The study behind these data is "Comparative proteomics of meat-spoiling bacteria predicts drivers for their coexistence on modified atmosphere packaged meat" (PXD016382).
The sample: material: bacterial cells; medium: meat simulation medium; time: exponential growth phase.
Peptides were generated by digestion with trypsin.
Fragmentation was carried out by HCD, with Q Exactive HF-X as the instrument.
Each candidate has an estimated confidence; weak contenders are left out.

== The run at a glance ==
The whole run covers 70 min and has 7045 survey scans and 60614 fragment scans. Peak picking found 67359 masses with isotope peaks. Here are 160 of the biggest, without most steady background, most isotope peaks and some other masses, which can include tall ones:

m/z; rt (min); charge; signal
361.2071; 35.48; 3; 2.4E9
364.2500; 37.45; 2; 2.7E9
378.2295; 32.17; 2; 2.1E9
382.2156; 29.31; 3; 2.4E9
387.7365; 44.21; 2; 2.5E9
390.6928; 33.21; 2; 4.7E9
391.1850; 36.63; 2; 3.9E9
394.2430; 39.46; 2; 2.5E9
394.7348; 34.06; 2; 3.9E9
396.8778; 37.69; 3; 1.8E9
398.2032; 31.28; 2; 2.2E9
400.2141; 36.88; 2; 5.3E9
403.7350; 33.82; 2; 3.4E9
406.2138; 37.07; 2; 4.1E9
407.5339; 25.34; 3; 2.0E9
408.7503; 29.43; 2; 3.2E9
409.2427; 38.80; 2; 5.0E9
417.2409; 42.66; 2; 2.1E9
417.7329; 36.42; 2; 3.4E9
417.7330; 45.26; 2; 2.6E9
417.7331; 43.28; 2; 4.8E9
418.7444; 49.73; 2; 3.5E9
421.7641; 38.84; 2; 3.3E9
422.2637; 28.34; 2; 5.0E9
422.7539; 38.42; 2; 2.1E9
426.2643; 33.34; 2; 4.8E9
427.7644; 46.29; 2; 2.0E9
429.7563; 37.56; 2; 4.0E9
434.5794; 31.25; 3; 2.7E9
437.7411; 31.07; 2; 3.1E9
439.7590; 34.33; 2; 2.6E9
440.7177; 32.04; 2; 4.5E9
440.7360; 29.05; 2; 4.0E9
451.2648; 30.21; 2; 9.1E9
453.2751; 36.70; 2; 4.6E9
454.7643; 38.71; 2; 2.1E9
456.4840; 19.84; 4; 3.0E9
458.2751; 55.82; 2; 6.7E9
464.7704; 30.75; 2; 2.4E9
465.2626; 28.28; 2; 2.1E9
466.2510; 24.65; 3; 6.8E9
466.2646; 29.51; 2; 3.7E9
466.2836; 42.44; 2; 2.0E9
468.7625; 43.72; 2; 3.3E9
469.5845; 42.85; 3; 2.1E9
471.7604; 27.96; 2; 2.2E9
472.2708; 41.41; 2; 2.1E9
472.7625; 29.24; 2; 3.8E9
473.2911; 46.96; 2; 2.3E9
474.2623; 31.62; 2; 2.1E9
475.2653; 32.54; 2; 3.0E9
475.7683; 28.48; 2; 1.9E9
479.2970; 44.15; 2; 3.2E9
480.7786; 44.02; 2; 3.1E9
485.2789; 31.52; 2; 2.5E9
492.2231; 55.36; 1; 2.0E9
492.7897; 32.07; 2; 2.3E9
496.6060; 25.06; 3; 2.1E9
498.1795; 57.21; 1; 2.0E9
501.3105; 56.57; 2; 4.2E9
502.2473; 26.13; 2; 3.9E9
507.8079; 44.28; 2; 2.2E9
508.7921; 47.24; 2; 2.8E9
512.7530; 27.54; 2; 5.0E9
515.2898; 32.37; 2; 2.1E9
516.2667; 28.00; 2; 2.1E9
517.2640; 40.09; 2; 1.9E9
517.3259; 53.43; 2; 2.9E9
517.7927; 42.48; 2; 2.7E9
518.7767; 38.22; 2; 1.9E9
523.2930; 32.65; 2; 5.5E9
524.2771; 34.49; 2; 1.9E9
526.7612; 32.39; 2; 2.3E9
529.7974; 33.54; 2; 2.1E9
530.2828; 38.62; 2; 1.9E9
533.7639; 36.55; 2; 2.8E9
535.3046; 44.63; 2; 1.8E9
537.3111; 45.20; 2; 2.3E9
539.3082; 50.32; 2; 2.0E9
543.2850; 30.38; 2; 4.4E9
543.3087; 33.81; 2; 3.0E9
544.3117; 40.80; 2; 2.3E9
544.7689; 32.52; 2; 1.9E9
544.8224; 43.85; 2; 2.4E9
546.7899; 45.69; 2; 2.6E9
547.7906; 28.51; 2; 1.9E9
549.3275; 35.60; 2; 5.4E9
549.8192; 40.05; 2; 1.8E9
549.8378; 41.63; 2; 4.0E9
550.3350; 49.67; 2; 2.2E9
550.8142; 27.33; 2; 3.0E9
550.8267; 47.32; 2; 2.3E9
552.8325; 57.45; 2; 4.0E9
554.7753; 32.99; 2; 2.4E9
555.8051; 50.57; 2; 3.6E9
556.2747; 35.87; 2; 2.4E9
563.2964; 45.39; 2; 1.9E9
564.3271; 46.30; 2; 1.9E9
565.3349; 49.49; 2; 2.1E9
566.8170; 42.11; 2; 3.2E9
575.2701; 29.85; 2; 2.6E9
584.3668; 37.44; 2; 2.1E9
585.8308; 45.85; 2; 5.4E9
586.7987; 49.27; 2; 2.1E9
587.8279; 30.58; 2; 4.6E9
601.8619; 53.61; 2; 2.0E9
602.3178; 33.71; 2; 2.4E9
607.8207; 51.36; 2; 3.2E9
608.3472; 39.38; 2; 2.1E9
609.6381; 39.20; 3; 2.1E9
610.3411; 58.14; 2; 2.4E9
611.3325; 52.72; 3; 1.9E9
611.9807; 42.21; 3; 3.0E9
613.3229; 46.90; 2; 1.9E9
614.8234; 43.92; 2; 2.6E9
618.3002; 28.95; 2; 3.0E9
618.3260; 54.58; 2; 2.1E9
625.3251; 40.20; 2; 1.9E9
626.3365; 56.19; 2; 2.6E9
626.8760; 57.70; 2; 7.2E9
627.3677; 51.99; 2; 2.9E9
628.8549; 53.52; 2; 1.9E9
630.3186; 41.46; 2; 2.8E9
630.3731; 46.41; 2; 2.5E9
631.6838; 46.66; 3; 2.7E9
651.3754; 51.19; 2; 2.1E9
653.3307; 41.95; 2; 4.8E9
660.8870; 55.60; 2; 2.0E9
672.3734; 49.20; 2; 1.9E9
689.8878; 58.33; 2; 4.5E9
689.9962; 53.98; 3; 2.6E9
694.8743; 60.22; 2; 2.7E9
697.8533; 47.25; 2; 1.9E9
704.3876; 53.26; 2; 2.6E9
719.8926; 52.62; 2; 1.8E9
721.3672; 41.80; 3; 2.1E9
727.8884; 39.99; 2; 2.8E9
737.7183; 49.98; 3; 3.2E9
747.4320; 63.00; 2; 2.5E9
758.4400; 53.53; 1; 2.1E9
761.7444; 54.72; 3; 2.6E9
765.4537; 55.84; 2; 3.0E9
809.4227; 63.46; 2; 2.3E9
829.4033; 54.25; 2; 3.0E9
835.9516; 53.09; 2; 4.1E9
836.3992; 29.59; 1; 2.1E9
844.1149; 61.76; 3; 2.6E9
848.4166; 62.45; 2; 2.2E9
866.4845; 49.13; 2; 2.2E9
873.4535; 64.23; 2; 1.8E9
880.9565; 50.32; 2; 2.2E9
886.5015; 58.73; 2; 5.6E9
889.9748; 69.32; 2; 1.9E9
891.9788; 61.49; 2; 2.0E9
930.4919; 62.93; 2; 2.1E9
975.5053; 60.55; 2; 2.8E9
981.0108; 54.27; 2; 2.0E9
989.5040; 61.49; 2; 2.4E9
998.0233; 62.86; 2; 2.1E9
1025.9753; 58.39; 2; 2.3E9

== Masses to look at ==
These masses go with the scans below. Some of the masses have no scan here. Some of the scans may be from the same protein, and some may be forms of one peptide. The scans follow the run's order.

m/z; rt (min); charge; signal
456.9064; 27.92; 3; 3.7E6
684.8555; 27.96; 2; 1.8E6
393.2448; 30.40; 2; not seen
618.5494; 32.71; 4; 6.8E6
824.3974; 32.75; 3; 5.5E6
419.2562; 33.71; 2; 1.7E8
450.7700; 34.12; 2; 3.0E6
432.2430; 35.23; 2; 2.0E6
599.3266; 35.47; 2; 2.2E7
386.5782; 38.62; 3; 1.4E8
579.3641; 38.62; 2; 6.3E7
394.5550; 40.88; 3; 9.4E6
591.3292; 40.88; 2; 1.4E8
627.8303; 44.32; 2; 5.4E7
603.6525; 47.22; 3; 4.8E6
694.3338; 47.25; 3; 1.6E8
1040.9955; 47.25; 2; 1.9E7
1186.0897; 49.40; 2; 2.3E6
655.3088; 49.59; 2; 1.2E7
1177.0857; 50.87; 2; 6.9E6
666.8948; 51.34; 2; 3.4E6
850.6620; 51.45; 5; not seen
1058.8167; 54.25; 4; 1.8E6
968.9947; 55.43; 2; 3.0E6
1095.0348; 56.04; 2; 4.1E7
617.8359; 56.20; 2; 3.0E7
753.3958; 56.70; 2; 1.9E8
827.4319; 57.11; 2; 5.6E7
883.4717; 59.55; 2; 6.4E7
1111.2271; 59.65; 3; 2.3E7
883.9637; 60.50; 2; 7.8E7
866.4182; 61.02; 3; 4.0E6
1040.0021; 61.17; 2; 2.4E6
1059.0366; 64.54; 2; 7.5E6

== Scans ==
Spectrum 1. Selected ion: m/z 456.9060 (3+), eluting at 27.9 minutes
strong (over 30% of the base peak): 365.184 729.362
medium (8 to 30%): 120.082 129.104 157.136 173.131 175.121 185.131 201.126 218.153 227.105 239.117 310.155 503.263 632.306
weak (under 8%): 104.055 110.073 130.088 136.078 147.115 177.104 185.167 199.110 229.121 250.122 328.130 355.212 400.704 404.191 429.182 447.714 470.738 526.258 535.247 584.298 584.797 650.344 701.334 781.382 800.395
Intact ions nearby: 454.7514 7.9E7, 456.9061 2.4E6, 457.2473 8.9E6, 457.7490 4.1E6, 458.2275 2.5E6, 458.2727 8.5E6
Peptide: TVVEENIQHSGR
P(correct): 75%
Alternatives: something else (25%)
Protein: FIG009688: Thioredoxin (C122C_1497, A0A9Q3SU14), if the peptide is right
Annotation:
imm H: 110.073
a2: 173.131
y1: 175.121
b2: 201.126
y8++: 470.738
y9-H2O++: 526.258
y5: 584.298
y10++: 584.797

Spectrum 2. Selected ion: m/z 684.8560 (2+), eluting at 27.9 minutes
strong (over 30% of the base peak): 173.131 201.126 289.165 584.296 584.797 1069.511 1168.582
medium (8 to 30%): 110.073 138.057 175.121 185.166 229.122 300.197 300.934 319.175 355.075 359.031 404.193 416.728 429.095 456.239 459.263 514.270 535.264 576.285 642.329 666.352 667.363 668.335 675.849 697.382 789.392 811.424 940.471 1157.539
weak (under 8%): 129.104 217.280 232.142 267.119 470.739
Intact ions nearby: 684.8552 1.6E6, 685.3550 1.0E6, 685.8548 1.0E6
Peptide: TVVEENIQHSGR
P(correct): 99%
Protein: FIG009688: Thioredoxin (C122C_1497, A0A9Q3SU14)
Annotation:
imm H: 110.073
a2: 173.131
y1: 175.121
b2: 201.126
int VE: 229.122
y2: 232.142
b3: 300.197
y3: 319.175
y4: 456.239
y8++: 470.739
y9++: 535.264
y10-NH3++: 576.285
y5: 584.296
y10++: 584.797
parent-H2O++: 675.849
y6: 697.382
y7: 811.424
y8: 940.471
y9: 1069.511
y10: 1168.582

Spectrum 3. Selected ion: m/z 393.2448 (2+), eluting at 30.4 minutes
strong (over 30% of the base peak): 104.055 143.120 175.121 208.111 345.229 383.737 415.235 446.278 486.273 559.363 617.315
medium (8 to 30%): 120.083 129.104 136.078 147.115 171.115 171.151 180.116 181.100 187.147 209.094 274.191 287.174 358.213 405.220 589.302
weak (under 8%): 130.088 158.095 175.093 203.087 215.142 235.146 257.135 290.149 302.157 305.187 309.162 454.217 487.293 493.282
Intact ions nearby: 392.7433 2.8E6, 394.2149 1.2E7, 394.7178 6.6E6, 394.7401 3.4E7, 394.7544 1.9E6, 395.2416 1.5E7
Peptide: QPLTAVR with an M+1 precursor
P(correct): 99%
Protein: Dihydrolipoamide acetyltransferase component of pyruvate dehydrogenase complex (C122C_2000, A0A9Q3SX78)
Annotation:
y1-NH3: 158.095
y1: 175.121
b2-H2O: 208.111
b2-NH3: 209.094
y2: 274.191
y3: 345.229
parent-H2O++: 383.737
y4: 446.278
b5-H2O: 493.282
y5: 559.363

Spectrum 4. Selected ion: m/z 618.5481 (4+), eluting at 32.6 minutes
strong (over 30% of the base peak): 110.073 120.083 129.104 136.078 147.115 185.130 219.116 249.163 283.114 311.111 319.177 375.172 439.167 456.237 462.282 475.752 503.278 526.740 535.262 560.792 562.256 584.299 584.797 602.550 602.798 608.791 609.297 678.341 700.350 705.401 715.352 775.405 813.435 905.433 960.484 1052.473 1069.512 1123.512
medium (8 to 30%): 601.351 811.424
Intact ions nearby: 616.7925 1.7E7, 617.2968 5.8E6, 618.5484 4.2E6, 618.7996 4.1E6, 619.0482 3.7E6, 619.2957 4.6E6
Against scan 2, the neutral mass is about 1102.47 Da heavier. The peaks in common include that scan's y3, y4, y5, y7, y9, y9++ and y10++.
Peptide: M[Oxidation]YQPTHNTNTVVEENIQHSGR
P(correct): 90%
Protein: FIG009688: Thioredoxin (C122C_1497, A0A9Q3SU14)
Annotation:
imm H: 110.073
imm Y: 136.078
a2: 283.114
b2: 311.111
y3: 319.177
b3-CH4SO: 375.172
b3: 439.167
y4: 456.237
y9++: 535.262
y5: 584.299
y10++: 584.797
parent-CH4SO++++: 602.550
parent-CH4SO++++ isotope: 602.798
y18+++: 678.341
y7: 811.424
y9: 1069.512

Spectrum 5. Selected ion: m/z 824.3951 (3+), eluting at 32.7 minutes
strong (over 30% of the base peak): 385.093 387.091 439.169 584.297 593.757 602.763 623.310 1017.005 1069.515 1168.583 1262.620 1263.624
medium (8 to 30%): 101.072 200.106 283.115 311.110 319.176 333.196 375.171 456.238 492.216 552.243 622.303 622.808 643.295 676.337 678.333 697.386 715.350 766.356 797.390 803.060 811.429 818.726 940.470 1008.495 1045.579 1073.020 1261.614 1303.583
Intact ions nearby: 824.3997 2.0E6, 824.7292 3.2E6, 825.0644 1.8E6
Same neutral mass as scan 4, in a different charge state and at about the same time. Recurring here: that scan's b2, b3, y3, y4, y5, y7 and y9.
Peptide: M[Oxidation]YQPTHNTNTVVEENIQHSGR
P(correct): 99%
Protein: FIG009688: Thioredoxin (C122C_1497, A0A9Q3SU14)
Annotation:
imm Q: 101.072
a2: 283.115
b2: 311.110
y3: 319.176
b3-CH4SO: 375.171
b3: 439.169
y4: 456.238
b9++: 552.243
y5: 584.297
b10-H2O++: 593.757
b10++: 602.763
b11-H2O++: 643.295
y12-NH3++: 676.337
y6: 697.386
b13++: 766.356
parent-CH4SO+++: 803.060
y7: 811.429
parent-NH3+++: 818.726
y8: 940.470
y18-NH3++: 1008.495
y18++: 1017.005
y9: 1069.515
y10: 1168.583
b11: 1303.583

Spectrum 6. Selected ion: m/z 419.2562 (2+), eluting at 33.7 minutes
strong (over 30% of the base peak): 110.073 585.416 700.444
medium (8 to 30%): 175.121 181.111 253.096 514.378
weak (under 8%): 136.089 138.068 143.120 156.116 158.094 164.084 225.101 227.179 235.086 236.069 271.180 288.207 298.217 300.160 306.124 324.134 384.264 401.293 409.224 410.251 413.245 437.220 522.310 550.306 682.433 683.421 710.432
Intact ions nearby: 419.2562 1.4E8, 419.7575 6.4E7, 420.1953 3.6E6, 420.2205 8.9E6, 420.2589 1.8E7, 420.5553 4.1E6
Peptide: HDAIILR
P(correct): 99%
Protein: Aminopeptidase (KIJ12_00880, A0A9Q3SW96)
Annotation:
imm H: 110.073
y1-NH3: 158.094
y1: 175.121
a2: 225.101
int II: 227.179
b2-H2O: 235.086
b2: 253.096
y2-NH3: 271.180
y2: 288.207
int AII: 298.217
int DAI: 300.160
b3-H2O: 306.124
b3: 324.134
y3-NH3: 384.264
y3: 401.293
a4: 409.224
parent-H2O++: 410.251
int DAII: 413.245
b4: 437.220
y4: 514.378
a5: 522.310
b5: 550.306
y5: 585.416
y6-H2O: 682.433
y6-NH3: 683.421
y6: 700.444

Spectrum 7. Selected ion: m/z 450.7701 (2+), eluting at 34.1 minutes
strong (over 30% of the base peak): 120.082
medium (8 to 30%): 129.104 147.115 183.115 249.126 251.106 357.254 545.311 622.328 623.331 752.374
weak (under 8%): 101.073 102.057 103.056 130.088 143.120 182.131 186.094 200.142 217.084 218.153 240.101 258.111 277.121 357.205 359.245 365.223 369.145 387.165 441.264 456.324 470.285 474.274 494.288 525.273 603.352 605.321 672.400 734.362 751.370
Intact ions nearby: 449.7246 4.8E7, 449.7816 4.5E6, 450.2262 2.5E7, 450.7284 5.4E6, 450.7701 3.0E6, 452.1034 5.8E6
Peptide: QVSEVPLK with an M+1 precursor
P(correct): 98%
Protein: Dihydrolipoamide acetyltransferase component of pyruvate dehydrogenase complex (C122C_2000, A0A9Q3SX78)
Annotation:
a1: 101.073
imm E: 102.057
y1-H2O: 129.104
y1-NH3: 130.088
y1: 147.115
a2: 200.142
y3: 357.254
parent-H2O++: 441.264
y4: 456.324
b5-H2O: 525.273
b6-H2O: 622.328
b6-H2O isotope: 623.331
y6: 672.400

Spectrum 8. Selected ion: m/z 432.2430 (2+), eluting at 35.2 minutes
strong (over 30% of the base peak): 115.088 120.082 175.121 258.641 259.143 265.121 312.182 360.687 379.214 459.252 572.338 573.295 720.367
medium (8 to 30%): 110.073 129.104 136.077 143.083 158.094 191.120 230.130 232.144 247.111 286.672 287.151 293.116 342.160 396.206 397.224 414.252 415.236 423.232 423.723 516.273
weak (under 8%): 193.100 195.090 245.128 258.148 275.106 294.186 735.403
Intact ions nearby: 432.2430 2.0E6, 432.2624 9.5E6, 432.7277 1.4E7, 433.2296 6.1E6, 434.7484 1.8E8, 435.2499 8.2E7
Peptide: no reliable match

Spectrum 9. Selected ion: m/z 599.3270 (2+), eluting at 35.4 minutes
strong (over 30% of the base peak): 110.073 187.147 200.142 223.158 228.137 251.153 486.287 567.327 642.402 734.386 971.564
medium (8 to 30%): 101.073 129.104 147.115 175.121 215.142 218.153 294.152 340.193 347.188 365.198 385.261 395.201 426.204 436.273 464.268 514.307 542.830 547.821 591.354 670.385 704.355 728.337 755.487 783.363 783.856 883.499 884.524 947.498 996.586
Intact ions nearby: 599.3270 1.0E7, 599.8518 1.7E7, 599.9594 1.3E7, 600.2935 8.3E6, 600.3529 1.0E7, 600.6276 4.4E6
Peptide: HLNVPIETM[Oxidation]K
P(correct): 99%
Protein: Aminopeptidase (KIJ12_00880, A0A9Q3SW96)
Annotation:
imm H: 110.073
y1-H2O: 129.104
y1: 147.115
a2: 223.158
b2: 251.153
y2: 294.152
int PIE: 340.193
b3-H2O: 347.188
b3: 365.198
y3: 395.201
a4: 436.273
b4: 464.268
parent-CH4SO++: 567.327
y6-CH4SO: 670.385
y6: 734.386
y8-CH4SO: 883.499
y8: 947.498
y9-CH4SO: 996.586

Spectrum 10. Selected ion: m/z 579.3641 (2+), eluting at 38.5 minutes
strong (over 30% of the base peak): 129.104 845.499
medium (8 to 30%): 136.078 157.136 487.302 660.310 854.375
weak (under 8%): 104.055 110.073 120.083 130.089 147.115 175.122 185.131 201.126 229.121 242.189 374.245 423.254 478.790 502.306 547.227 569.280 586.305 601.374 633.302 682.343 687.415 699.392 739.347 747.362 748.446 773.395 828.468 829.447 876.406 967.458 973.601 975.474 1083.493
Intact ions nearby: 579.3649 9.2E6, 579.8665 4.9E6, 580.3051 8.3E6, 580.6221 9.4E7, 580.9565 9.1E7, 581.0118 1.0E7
Peptide: AIKPFVQNIK
P(correct): 99%
Protein: FIG009688: Thioredoxin (C122C_1497, A0A9Q3SU14)
Annotation:
imm F: 120.083
y1-H2O: 129.104
y1-NH3: 130.089
y1: 147.115
a2: 157.136
b2: 185.131
y2-H2O: 242.189
y3: 374.245
y7++: 423.254
y8-NH3++: 478.790
y8++: 487.302
y4: 502.306
int PFVQN: 586.305
y5: 601.374
int PFVQNI: 699.392
y6: 748.446
y7-NH3: 828.468
y7: 845.499
y8: 973.601

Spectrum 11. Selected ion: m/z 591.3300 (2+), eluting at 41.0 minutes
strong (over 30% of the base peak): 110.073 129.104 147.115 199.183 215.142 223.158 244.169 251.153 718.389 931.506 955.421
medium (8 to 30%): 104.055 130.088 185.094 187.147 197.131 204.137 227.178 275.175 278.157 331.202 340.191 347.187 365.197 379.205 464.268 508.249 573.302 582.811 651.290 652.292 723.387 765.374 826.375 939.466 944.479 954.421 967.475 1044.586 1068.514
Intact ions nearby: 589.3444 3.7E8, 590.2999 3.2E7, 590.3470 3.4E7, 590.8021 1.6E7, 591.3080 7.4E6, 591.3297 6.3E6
Against scan 9, the neutral mass is about 15.99 Da lighter. The peaks in common include scan 9's b2, b3, b4 and y1. Shifted by that mass: scan 9's y2 to 278.157, y3 to 379.205, y6 to 718.389, y8 to 931.506.
Peptide: HLNVPIETMK
P(correct): 99%
Protein: Aminopeptidase (KIJ12_00880, A0A9Q3SW96)
Annotation:
imm M: 104.055
imm H: 110.073
y1-H2O: 129.104
y1-NH3: 130.088
y1: 147.115
int VP: 197.131
a2: 223.158
b2: 251.153
y2: 278.157
int PIE: 340.191
b3-H2O: 347.187
b3: 365.197
y3: 379.205
b4: 464.268
y4: 508.249
parent-NH3++: 582.811
y6: 718.389
y8: 931.506
y9: 1044.586

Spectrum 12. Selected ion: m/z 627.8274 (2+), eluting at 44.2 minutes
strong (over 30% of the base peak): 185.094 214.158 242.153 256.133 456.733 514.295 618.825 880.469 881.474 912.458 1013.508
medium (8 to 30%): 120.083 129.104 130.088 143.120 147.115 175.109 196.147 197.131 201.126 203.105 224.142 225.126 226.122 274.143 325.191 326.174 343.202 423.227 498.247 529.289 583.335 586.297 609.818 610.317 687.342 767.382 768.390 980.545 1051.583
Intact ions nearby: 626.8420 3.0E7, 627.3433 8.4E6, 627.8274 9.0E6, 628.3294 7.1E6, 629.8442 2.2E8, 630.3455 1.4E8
Peptide: QLTPQTYFEK
P(correct): 99%
Protein: Aminopeptidase (KIJ12_00880, A0A9Q3SW96)
Annotation:
imm F: 120.083
y1-H2O: 129.104
y1-NH3: 130.088
y1: 147.115
a2: 214.158
b2-H2O: 224.142
b2-NH3: 225.126
int PQ: 226.122
b2: 242.153
b3-H2O: 325.191
b3-NH3: 326.174
b3: 343.202
y3: 423.227
y7++: 456.733
y8-H2O++: 498.247
y4: 586.297
parent-H2O++: 618.825
y5: 687.342
y7: 912.458
y8: 1013.508

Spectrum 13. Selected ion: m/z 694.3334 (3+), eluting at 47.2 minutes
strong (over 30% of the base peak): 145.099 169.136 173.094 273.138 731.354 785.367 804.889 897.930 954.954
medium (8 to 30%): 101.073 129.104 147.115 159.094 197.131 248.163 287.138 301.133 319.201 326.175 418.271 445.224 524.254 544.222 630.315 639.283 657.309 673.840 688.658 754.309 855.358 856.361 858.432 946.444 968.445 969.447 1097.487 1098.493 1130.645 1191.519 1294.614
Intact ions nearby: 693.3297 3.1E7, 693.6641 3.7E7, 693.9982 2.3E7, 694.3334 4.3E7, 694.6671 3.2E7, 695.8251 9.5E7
Peptide: TANWFDADRDENLDVATK
P(correct): 99%
Protein: FIG009688: Thioredoxin (C122C_1497, A0A9Q3SU14)
Annotation:
y1-H2O: 129.104
a2: 145.099
y1: 147.115
imm W: 159.094
b2: 173.094
y2: 248.163
int NW-CO: 273.138
b3: 287.138
int NW: 301.133
y3: 319.201
y4: 418.271
y12++: 673.840
parent-NH3+++: 688.658
y13++: 731.354
y14++: 804.889
y15++: 897.930
y16-NH3++: 946.444
y16++: 954.954

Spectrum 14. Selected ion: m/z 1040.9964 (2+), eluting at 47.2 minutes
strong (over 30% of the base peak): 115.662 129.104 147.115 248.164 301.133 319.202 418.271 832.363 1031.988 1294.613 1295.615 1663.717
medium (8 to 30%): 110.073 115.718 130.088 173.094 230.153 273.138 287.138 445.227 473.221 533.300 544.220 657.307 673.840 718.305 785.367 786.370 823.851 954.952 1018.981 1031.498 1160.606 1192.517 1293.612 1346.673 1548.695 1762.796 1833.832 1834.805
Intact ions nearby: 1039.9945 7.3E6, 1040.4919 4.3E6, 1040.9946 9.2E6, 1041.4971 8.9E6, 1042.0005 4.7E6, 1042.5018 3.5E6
The same neutral mass as scan 13, in a different charge state and at about the same time. The peaks in common include that scan's b2, b3, y1, y2, y3, y4, y12++ and y16++.
Peptide: TANWFDADRDENLDVATK
P(correct): 99%
Protein: FIG009688: Thioredoxin (C122C_1497, A0A9Q3SU14)
Annotation:
y1-H2O: 129.104
y1-NH3: 130.088
y1: 147.115
b2: 173.094
y2-H2O: 230.153
y2: 248.164
b3: 287.138
y3: 319.202
y4: 418.271
a4: 445.227
b4: 473.221
y5: 533.300
y12++: 673.840
b12++: 718.305
b14-NH3++: 823.851
b14++: 832.363
y16++: 954.952
parent-H2O++: 1031.988
y10: 1160.606
b10: 1192.517
y12: 1346.673
b13: 1548.695
b14: 1663.717
b15: 1762.796
b16: 1833.832
Looks chimeric with: HYNEIQPVELTDDDFSR, charge 2, m/z 1039.49; its peaks: b2 301.133, b4 544.220, b5 657.307, b6 785.367, y11 1293.612

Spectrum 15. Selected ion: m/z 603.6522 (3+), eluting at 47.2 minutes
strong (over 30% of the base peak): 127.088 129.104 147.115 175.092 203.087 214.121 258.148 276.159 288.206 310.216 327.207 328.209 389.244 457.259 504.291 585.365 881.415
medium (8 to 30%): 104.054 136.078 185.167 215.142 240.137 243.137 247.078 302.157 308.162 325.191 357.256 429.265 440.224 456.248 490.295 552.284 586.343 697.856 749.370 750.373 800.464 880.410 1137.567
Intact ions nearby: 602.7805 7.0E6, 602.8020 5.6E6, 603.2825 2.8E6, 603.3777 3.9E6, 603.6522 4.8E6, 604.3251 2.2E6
Peptide: AMVLTGVDLDENGHPIK
P(correct): 90%
Protein: Aminopeptidase (KIJ12_00880, A0A9Q3SW96)
Annotation:
imm M: 104.054
y1-H2O: 129.104
y1: 147.115
a2: 175.092
b2: 203.087
b3: 302.157
y3: 357.256
y13++: 697.856
y10: 1137.567

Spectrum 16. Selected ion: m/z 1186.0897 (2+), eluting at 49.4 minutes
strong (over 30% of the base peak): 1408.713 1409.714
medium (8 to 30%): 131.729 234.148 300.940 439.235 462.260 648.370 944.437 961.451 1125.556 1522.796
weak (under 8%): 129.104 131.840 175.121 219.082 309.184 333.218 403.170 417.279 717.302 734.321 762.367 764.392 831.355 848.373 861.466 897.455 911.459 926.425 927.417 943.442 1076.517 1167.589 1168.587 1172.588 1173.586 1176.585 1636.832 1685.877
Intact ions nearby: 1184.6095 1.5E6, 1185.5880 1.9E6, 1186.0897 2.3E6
Peptide: AM[Oxidation]TTQNANIPSVTNFDSVEVSK with an M+2 precursor
P(correct): 90%
Protein: Dihydrolipoamide acetyltransferase component of pyruvate dehydrogenase complex (C122C_2000, A0A9Q3SX78)
Annotation:
y1-H2O: 129.104
b2: 219.082
y2: 234.148
y3: 333.218
b4-H2O: 403.170
y4: 462.260
y6: 648.370
b7-NH3: 717.302
b7: 734.321
b8: 848.373
b9-CH4SO: 897.455
b9-H2O: 943.442
b9: 961.451
y10: 1125.556
y13: 1408.713
y13 isotope: 1409.714

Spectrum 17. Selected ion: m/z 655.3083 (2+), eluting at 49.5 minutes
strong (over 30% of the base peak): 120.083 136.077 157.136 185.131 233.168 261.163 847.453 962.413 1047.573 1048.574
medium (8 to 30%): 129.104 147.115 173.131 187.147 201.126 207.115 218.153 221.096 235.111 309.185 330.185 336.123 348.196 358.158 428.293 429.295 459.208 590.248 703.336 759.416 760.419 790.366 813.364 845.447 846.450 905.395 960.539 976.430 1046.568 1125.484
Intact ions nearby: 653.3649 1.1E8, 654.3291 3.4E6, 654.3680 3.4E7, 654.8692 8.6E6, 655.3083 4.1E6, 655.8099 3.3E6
Peptide: LAYGDSLMTHAM
P(correct): 99%
Protein: Aminopeptidase (KIJ12_00880, A0A9Q3SW96)
Annotation:
imm Y: 136.077
a2: 157.136
b2: 185.131
y2: 221.096
b3-H2O: 330.185
int YGD: 336.123
b3: 348.196
y3: 358.158
y4: 459.208
y5: 590.248
y6: 703.336
y7: 790.366
y8: 905.395
y9: 962.413
y10: 1125.484

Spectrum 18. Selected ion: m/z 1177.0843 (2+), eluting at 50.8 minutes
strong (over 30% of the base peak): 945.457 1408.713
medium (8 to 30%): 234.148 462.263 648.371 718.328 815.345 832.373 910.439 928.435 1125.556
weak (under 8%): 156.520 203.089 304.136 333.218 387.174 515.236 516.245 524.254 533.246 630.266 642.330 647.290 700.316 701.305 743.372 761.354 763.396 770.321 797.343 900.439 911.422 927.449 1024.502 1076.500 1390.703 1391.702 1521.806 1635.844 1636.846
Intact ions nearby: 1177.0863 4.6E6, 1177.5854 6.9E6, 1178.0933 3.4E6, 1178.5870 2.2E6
Peptide: AMTTQNANIPSVTNFDSVEVSK
P(correct): 99%
Protein: Dihydrolipoamide acetyltransferase component of pyruvate dehydrogenase complex (C122C_2000, A0A9Q3SX78)
Annotation:
b2: 203.089
y2: 234.148
b3: 304.136
y3: 333.218
b4-H2O: 387.174
y4: 462.263
b5-H2O: 515.236
b5: 533.246
b6-NH3: 630.266
b6: 647.290
y6: 648.371
b7-H2O: 700.316
b7-NH3: 701.305
b7: 718.328
y7: 763.396
b8-NH3: 815.345
b8: 832.373
b9-H2O: 927.449
b9-NH3: 928.435
b9: 945.457
y9: 1024.502
y10: 1125.556
y13-H2O: 1390.703
y13-H2O isotope: 1391.702
y13: 1408.713
y14: 1521.806
y15: 1635.844
y15 isotope: 1636.846

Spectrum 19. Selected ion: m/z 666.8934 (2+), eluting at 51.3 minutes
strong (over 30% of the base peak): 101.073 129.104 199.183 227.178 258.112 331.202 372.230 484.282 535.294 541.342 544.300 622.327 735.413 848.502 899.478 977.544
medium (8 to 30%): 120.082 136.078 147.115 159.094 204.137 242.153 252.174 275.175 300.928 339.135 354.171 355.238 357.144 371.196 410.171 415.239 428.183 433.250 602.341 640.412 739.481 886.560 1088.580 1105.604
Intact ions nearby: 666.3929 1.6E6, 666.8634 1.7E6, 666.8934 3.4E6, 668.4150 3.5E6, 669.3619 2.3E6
Peptide: LIQEILSPYAGK with an M+1 precursor
P(correct): 99%
Protein: Dihydrolipoamide acetyltransferase component of pyruvate dehydrogenase complex (C122C_2000, A0A9Q3SX78)
Annotation:
imm Q: 101.073
y1-H2O: 129.104
imm Y: 136.078
y1: 147.115
a2: 199.183
y2: 204.137
b2: 227.178
int IQ: 242.153
int QE: 258.112
y3: 275.175
b3: 355.238
int IQE: 371.196
b4: 484.282
y5: 535.294
y10-H2O++: 544.300
y6: 622.327
y7: 735.413
y8: 848.502
y9: 977.544
y10-NH3: 1088.580
y10: 1105.604

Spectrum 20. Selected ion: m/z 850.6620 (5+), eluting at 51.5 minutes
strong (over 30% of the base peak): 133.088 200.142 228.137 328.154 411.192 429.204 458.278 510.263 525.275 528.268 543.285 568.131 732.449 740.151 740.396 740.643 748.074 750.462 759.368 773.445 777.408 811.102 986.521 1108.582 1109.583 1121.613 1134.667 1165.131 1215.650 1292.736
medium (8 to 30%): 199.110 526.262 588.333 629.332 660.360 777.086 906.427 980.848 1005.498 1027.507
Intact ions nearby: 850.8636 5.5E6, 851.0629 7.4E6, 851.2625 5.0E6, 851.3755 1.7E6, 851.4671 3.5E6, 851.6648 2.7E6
Peptide: QVSEVPLKNPTVPTETVTSPQTESIVHVANGHVLAMPSVR
P(correct): 60%
Alternatives: something else (40%)
Protein: Dihydrolipoamide acetyltransferase component of pyruvate dehydrogenase complex (C122C_2000, A0A9Q3SX78), if the peptide is right
Annotation:
int PT: 199.110
a2: 200.142
b2: 228.137
int PTE: 328.154
int PTET: 429.204
y4: 458.278
b5-H2O: 525.275
b5-NH3: 526.262
b5: 543.285
b11-H2O++: 588.333
y6: 660.360
y21+++: 748.074
y7: 773.445
y22+++: 777.086
y28+++: 986.521
b21-NH3++: 1108.582
y21++: 1121.613
y22++: 1165.131
y23++: 1215.650
b12: 1292.736

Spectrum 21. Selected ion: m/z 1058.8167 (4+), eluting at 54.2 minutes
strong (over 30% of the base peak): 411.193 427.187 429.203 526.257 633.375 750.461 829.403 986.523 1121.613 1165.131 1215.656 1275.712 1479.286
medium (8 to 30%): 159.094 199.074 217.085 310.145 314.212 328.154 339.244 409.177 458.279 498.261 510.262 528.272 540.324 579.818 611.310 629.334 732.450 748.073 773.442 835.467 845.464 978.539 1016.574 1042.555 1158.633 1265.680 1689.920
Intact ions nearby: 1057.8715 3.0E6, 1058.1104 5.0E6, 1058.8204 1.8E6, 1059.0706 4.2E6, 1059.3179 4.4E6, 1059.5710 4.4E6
Peptide: [Gln->pyro-Glu]-QVSEVPLKNPTVPTETVTSPQTESIVHVANGHVLAMPSVR
P(correct): 60%
Alternatives: something else (40%)
Protein: Dihydrolipoamide acetyltransferase component of pyruvate dehydrogenase complex (C122C_2000, A0A9Q3SX78), if the peptide is right
Annotation:
int SE-H2O: 199.074
int SE: 217.085
int PTE-H2O: 310.145
int PTE: 328.154
int PLK: 339.244
b4-H2O: 409.177
b4: 427.187
int PTET: 429.203
y4: 458.279
a5: 498.261
b5: 526.257
int PTETV: 528.272
b11-H2O++: 579.818
y21+++: 748.073
y7: 773.442
b9: 978.539
y28+++: 986.523
y21++: 1121.613
b11-H2O: 1158.633
y22++: 1165.131
y23++: 1215.656
b12: 1275.712
y28++: 1479.286

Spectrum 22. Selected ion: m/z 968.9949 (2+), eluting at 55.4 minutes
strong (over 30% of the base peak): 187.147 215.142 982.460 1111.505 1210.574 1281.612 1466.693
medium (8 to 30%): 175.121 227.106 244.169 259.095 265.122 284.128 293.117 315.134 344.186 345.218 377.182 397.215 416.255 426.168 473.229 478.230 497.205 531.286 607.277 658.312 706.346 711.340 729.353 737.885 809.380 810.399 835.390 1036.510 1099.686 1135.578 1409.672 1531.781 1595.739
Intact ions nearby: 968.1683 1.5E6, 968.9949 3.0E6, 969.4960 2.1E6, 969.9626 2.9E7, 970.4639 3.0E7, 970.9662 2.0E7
Peptide: EYLGPELVDIYDNATPK
P(correct): 98%
Protein: Aminopeptidase (KIJ12_00880, A0A9Q3SW96) (or a close relative)
Annotation:
y2: 244.169
a2: 265.122
b2: 293.117
y3: 345.218
y4: 416.255
y13++: 737.885
y9: 1036.510
y10: 1135.578
y14: 1531.781
Looks chimeric with: TLEEGQAVEFEVETSDR, charge 2, m/z 969.96; its peaks: y1 175.121, b2 215.142, b3 344.186, y3 377.182, b4 473.229, y4 478.230, y5 607.277, b6 658.312, y6 706.346, b7 729.353, y7 835.390, y8 982.460, y9 1111.505, y10 1210.574, y11 1281.612, y12 1409.672, y13 1466.693, y14 1595.739

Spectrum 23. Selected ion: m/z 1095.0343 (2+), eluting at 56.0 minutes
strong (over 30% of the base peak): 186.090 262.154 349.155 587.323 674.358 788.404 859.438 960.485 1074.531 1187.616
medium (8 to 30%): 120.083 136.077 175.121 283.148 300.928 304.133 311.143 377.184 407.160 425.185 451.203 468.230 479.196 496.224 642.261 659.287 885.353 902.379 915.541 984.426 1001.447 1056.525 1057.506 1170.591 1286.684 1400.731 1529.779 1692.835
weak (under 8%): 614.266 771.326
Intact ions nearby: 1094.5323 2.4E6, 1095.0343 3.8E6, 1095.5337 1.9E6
Peptide: ANYFYENVLNTANSPLDSR with an M+1 precursor
P(correct): 99%
Protein: Aminopeptidase (KIJ12_00880, A0A9Q3SW96)
Annotation:
imm F: 120.083
imm Y: 136.077
y1: 175.121
b2: 186.090
y2: 262.154
int YF-CO: 283.148
int YF: 311.143
b3: 349.155
y3: 377.184
int YEN: 407.160
int NYF: 425.185
a4: 468.230
b4-NH3: 479.196
b4: 496.224
y5: 587.323
b5-NH3: 642.261
b5: 659.287
y6: 674.358
y7: 788.404
y8: 859.438
b7-NH3: 885.353
b7: 902.379
y9: 960.485
b8-NH3: 984.426
b8: 1001.447
y10-H2O: 1056.525
y10-NH3: 1057.506
y10: 1074.531
y11-NH3: 1170.591
y11: 1187.616
y12: 1286.684
y13: 1400.731
y14: 1529.779
y15: 1692.835

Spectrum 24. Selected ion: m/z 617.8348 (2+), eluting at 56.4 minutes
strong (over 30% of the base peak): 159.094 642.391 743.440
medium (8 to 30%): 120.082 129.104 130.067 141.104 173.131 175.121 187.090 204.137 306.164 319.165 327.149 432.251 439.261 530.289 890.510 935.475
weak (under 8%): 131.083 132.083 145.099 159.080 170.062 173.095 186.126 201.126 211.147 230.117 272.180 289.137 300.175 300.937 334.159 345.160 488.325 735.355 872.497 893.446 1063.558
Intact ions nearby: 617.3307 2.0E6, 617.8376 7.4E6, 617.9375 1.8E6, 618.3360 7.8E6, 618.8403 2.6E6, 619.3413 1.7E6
Peptide: GTWFTPIIN[Deamidated]GK
P(correct): 99%
Protein: Dihydrolipoamide acetyltransferase component of pyruvate dehydrogenase complex (C122C_2000, A0A9Q3SX78)
Annotation:
imm F: 120.082
y1-H2O: 129.104
a2: 131.083
b2: 159.080
imm W: 159.094
y2-H2O: 186.126
y2: 204.137
int PI: 211.147
int WF-CO: 306.164
y3: 319.165
b3-H2O: 327.149
int WF: 334.159
b3: 345.160
y4: 432.251
int PIIN[Deamidated]: 439.261
y9-NH3++: 530.289
y6: 642.391
y7: 743.440
y8-H2O: 872.497
y8: 890.510

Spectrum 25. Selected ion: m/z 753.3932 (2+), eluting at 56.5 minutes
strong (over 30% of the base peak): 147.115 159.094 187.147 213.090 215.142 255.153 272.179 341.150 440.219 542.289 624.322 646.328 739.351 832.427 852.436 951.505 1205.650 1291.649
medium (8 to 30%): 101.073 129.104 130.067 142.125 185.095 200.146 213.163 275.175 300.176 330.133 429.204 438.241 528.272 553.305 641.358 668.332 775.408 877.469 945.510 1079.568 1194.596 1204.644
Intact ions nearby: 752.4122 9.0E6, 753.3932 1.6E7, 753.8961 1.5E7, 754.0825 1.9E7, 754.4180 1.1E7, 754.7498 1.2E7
Peptide: LTPDQVLDWYQK
P(correct): 99%
Protein: FIG009688: Thioredoxin (C122C_1497, A0A9Q3SU14)
Annotation:
imm Q: 101.073
y1-H2O: 129.104
y1: 147.115
imm W: 159.094
int PD-CO: 185.095
a2: 187.147
int PD: 213.090
int VL: 213.163
b2: 215.142
y2: 275.175
int PDQ: 341.150
y3: 438.241
int PDQV: 440.219
int PDQVL: 553.305
y4: 624.322
y10++: 646.328
int PDQVLD: 668.332
y5: 739.351
y6: 852.436
y7: 951.505
y8: 1079.568
y9: 1194.596
y10: 1291.649

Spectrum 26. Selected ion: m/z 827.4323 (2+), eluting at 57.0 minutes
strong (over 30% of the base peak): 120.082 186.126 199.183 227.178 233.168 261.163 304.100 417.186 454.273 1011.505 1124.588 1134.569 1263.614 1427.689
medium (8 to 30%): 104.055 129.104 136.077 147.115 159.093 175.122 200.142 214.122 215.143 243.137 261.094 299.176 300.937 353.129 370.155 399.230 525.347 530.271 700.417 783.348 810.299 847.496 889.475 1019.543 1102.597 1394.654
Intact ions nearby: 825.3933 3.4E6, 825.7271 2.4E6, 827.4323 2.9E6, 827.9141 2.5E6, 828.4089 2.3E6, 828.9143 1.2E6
Peptide: LIDGMLGQSAMNYLK
P(correct): 90%
Protein: Dihydrolipoamide acetyltransferase component of pyruvate dehydrogenase complex (C122C_2000, A0A9Q3SX78)
Annotation:
imm M: 104.055
y1-H2O: 129.104
imm Y: 136.077
y1: 147.115
a2: 199.183
b2: 227.178
int LGQ: 299.176
int DGM: 304.100
b4: 399.230
int IDGM: 417.186
b5: 530.271
y9: 1011.505
y10: 1124.588
b13: 1394.654
y13: 1427.689

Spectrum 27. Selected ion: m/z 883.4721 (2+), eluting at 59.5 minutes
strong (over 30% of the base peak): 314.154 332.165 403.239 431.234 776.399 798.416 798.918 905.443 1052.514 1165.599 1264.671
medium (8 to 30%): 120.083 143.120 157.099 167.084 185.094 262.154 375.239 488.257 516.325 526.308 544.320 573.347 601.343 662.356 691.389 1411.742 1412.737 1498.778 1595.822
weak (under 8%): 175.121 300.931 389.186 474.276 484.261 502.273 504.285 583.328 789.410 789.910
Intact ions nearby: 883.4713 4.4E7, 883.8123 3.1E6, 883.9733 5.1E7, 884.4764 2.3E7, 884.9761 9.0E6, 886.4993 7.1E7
Peptide: GIPSFVLFENGTEISR
P(correct): 99%
Protein: FIG009688: Thioredoxin (C122C_1497, A0A9Q3SU14)
Annotation:
imm F: 120.083
a2: 143.120
int PS-CO: 157.099
int PS-H2O: 167.084
y1: 175.121
int PS: 185.094
y2: 262.154
int PSF-H2O: 314.154
int PSF: 332.165
y3: 375.239
int PSFV: 431.234
a5: 474.276
b5-H2O: 484.261
b5: 502.273
y4: 504.285
int PSFVL: 544.320
a6: 573.347
b6-H2O: 583.328
b6: 601.343
y6: 662.356
int PSFVLF: 691.389
y7: 776.399
y14-H2O++: 789.410
y14-NH3++: 789.910
y14++: 798.416
y14++ isotope: 798.918
y8: 905.443
y9: 1052.514
y10: 1165.599
y11: 1264.671
y12: 1411.742
y12 isotope: 1412.737
y13: 1498.778
y14: 1595.822

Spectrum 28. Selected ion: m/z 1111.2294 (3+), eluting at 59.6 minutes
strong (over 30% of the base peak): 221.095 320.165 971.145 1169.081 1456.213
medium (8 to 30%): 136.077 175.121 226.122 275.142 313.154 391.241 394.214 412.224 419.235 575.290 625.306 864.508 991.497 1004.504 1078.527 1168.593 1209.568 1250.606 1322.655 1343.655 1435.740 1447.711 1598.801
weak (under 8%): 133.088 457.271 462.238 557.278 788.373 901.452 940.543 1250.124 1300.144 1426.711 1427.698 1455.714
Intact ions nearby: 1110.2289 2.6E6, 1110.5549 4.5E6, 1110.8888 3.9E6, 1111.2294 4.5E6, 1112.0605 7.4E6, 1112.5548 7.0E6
Peptide: YGVVPQSVYPESAASSDSHEFN[Deamidated]ITFNTLLR with an M+2 precursor
P(correct): 85%
Alternatives: something else (15%)
Protein: Aminopeptidase (KIJ12_00880, A0A9Q3SW96)
Annotation:
imm Y: 136.077
y1: 175.121
b2: 221.095
int PQ: 226.122
int PQS: 313.154
b3: 320.165
a4: 391.241
int VPQS: 412.224
b4: 419.235
int PQSVY: 575.290
y7: 864.508
y21++: 1169.081
y22++: 1250.606
y23++: 1300.144
y24++: 1343.655
y26-NH3++: 1447.711
y26++: 1456.213

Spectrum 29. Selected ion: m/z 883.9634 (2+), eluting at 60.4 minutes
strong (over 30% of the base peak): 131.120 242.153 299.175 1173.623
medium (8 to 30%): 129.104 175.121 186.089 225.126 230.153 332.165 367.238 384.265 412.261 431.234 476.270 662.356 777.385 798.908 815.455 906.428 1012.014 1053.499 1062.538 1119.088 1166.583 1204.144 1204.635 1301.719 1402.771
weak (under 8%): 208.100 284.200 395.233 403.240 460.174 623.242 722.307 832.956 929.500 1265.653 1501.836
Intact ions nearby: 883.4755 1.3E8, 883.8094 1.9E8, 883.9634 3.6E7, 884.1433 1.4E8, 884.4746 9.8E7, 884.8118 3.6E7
Relative to scan 27, the neutral mass is about 0.98 Da heavier. Recurring here: scan 27's y1 and y6. Shifted by that mass: that scan's y7 to 777.385, y8 to 906.428, y9 to 1053.499, y10 to 1166.583, y11 to 1265.653.
Peptide: GIPSFVLFEN[Deamidated]GTEISR
P(correct): 90%
Protein: FIG009688: Thioredoxin (C122C_1497, A0A9Q3SU14)
Annotation:
y1: 175.121
y6: 662.356
y7: 777.385
y14++: 798.908
y8: 906.428
y9: 1053.499
y10: 1166.583
y11: 1265.653

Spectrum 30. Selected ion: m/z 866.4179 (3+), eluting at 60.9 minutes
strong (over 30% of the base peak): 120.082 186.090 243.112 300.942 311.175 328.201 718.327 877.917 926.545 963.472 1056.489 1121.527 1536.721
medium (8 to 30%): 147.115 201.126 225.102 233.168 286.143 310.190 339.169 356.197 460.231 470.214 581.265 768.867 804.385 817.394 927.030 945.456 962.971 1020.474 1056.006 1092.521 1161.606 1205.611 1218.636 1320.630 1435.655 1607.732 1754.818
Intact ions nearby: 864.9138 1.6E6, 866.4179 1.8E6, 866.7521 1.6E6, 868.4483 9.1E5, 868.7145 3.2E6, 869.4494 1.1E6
Peptide: ANGLMADGIFATDDLFQVHSDMTK
P(correct): 99%
Protein: Aminopeptidase (KIJ12_00880, A0A9Q3SW96)
Annotation:
imm F: 120.082
y1: 147.115
b2: 186.090
b3-H2O: 225.102
b3: 243.112
int DGI: 286.143
a4: 328.201
b4-NH3: 339.169
b4: 356.197
b5-NH3: 470.214
y5: 581.265
y6: 718.327
y13++: 768.867
y14++: 804.385
y7: 817.394
y15++: 877.917
y8: 945.456
y17++: 962.971
y17++ isotope: 963.472
y18++: 1020.474
y19++: 1056.006
y9: 1092.521
y20++: 1121.527
y10: 1205.611
y11: 1320.630
y12: 1435.655
y13: 1536.721
y14: 1607.732
y15: 1754.818

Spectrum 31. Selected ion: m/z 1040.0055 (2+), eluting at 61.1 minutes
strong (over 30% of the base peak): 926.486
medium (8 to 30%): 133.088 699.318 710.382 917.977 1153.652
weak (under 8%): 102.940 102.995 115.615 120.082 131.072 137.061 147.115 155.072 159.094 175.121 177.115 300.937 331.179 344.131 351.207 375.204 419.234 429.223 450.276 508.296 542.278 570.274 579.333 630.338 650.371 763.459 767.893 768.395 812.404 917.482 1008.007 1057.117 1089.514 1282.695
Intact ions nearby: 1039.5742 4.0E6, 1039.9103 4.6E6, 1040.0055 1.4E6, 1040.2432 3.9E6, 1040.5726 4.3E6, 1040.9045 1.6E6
Peptide: MPDIGEGM[Oxidation]AEGDITSWLIK
P(correct): 55%
Alternatives: something else (45%)
Protein: Dihydrolipoamide acetyltransferase component of pyruvate dehydrogenase complex (C122C_2000, A0A9Q3SX78), if the peptide is right
Annotation:
y1: 147.115
imm W: 159.094
b3: 344.131

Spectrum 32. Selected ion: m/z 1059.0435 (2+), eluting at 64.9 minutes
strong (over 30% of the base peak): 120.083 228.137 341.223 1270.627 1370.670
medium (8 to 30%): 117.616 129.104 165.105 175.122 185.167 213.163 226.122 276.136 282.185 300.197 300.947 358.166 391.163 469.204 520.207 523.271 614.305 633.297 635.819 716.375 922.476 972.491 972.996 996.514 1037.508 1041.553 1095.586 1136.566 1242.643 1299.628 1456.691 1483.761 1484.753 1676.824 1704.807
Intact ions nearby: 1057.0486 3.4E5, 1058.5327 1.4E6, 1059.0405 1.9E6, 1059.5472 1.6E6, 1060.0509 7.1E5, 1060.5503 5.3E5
Peptide: VLSITFGEPPVTFDFEYR
P(correct): 90%
Protein: Aminopeptidase (KIJ12_00880, A0A9Q3SW96)
Annotation:
imm F: 120.083
y1: 175.122
a2: 185.167
b2: 213.163
b3-H2O: 282.185
b3: 300.197
y4: 614.305
y10++: 635.819
y10: 1270.627
y12: 1456.691
y14: 1704.807

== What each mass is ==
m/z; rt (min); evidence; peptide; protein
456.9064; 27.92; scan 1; TVVEENIQHSGR (uncertain); FIG009688: Thioredoxin (A0A9Q3SU14), if the peptide is right
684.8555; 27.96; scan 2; TVVEENIQHSGR; FIG009688: Thioredoxin (A0A9Q3SU14)
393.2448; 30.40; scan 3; QPLTAVR with an M+1 precursor; Dihydrolipoamide acetyltransferase component of pyruvate dehydrogenase complex (A0A9Q3SX78)
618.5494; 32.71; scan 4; M[Oxidation]YQPTHNTNTVVEENIQHSGR; FIG009688: Thioredoxin (A0A9Q3SU14)
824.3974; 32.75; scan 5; M[Oxidation]YQPTHNTNTVVEENIQHSGR; FIG009688: Thioredoxin (A0A9Q3SU14)
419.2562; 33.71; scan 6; HDAIILR; Aminopeptidase (A0A9Q3SW96)
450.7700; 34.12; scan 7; QVSEVPLK with an M+1 precursor; Dihydrolipoamide acetyltransferase component of pyruvate dehydrogenase complex (A0A9Q3SX78)
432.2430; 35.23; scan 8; unlabelled; -
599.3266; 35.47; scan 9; HLNVPIETM[Oxidation]K; Aminopeptidase (A0A9Q3SW96)
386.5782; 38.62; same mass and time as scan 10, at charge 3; AIKPFVQNIK; FIG009688: Thioredoxin (A0A9Q3SU14)
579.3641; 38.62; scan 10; AIKPFVQNIK; FIG009688: Thioredoxin (A0A9Q3SU14)
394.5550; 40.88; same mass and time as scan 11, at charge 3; HLNVPIETMK; Aminopeptidase (A0A9Q3SW96)
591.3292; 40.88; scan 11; HLNVPIETMK; Aminopeptidase (A0A9Q3SW96)
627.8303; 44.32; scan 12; QLTPQTYFEK; Aminopeptidase (A0A9Q3SW96)
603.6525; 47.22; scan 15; AMVLTGVDLDENGHPIK; Aminopeptidase (A0A9Q3SW96)
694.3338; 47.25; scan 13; TANWFDADRDENLDVATK; FIG009688: Thioredoxin (A0A9Q3SU14)
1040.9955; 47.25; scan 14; TANWFDADRDENLDVATK; FIG009688: Thioredoxin (A0A9Q3SU14)
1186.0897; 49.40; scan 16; AM[Oxidation]TTQNANIPSVTNFDSVEVSK with an M+2 precursor; Dihydrolipoamide acetyltransferase component of pyruvate dehydrogenase complex (A0A9Q3SX78)
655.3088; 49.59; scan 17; LAYGDSLMTHAM; Aminopeptidase (A0A9Q3SW96)
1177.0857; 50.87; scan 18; AMTTQNANIPSVTNFDSVEVSK; Dihydrolipoamide acetyltransferase component of pyruvate dehydrogenase complex (A0A9Q3SX78)
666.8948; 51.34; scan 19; LIQEILSPYAGK with an M+1 precursor; Dihydrolipoamide acetyltransferase component of pyruvate dehydrogenase complex (A0A9Q3SX78)
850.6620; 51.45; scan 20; QVSEVPLKNPTVPTETVTSPQTESIVHVANGHVLAMPSVR (uncertain); Dihydrolipoamide acetyltransferase component of pyruvate dehydrogenase complex (A0A9Q3SX78), if the peptide is right
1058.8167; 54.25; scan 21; [Gln->pyro-Glu]-QVSEVPLKNPTVPTETVTSPQTESIVHVANGHVLAMPSVR (uncertain); Dihydrolipoamide acetyltransferase component of pyruvate dehydrogenase complex (A0A9Q3SX78), if the peptide is right
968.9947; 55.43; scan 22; EYLGPELVDIYDNATPK; Aminopeptidase (A0A9Q3SW96) (or a close relative)
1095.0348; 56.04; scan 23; ANYFYENVLNTANSPLDSR with an M+1 precursor; Aminopeptidase (A0A9Q3SW96)
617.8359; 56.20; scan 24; GTWFTPIIN[Deamidated]GK; Dihydrolipoamide acetyltransferase component of pyruvate dehydrogenase complex (A0A9Q3SX78)
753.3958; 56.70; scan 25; LTPDQVLDWYQK; FIG009688: Thioredoxin (A0A9Q3SU14)
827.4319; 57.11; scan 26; LIDGMLGQSAMNYLK; Dihydrolipoamide acetyltransferase component of pyruvate dehydrogenase complex (A0A9Q3SX78)
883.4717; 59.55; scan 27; GIPSFVLFENGTEISR; FIG009688: Thioredoxin (A0A9Q3SU14)
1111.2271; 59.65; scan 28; YGVVPQSVYPESAASSDSHEFN[Deamidated]ITFNTLLR with an M+2 precursor; Aminopeptidase (A0A9Q3SW96)
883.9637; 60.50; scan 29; GIPSFVLFEN[Deamidated]GTEISR; FIG009688: Thioredoxin (A0A9Q3SU14)
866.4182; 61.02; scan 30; ANGLMADGIFATDDLFQVHSDMTK; Aminopeptidase (A0A9Q3SW96)
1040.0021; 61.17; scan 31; MPDIGEGM[Oxidation]AEGDITSWLIK (uncertain); Dihydrolipoamide acetyltransferase component of pyruvate dehydrogenase complex (A0A9Q3SX78), if the peptide is right
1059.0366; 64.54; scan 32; VLSITFGEPPVTFDFEYR; Aminopeptidase (A0A9Q3SW96)

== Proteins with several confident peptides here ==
- Scans 2, 4, 5, 10, 13, 14, 25, 27 and 29: 6 peptides of FIG009688: Thioredoxin (C122C_1497, A0A9Q3SU14). These scans cover residues 1-21, 36-45, 51-68, 73-88 and 95-106 of its 108 residues. Scan 1 may belong here too.
- Scans 3, 7, 16, 18, 19, 24 and 26: 6 peptides of Dihydrolipoamide acetyltransferase component of pyruvate dehydrogenase complex (C122C_2000, A0A9Q3SX78). These scans cover residues 44-55, 97-104, 207-213, 219-240, 360-370 and 408-422 of its 435 residues. Scans 20, 21 and 31 may belong here too.
- Scans 6, 9, 11, 12, 15, 17, 22, 23, 28, 30 and 32: 10 peptides of Aminopeptidase (KIJ12_00880, A0A9Q3SW96). These scans cover residues 108-126, 152-188, 214-231, 242-251, 293-302, 328-351, 355-381 and 417-433 of its 445 residues. 1 of the peptides could also come from a close relative.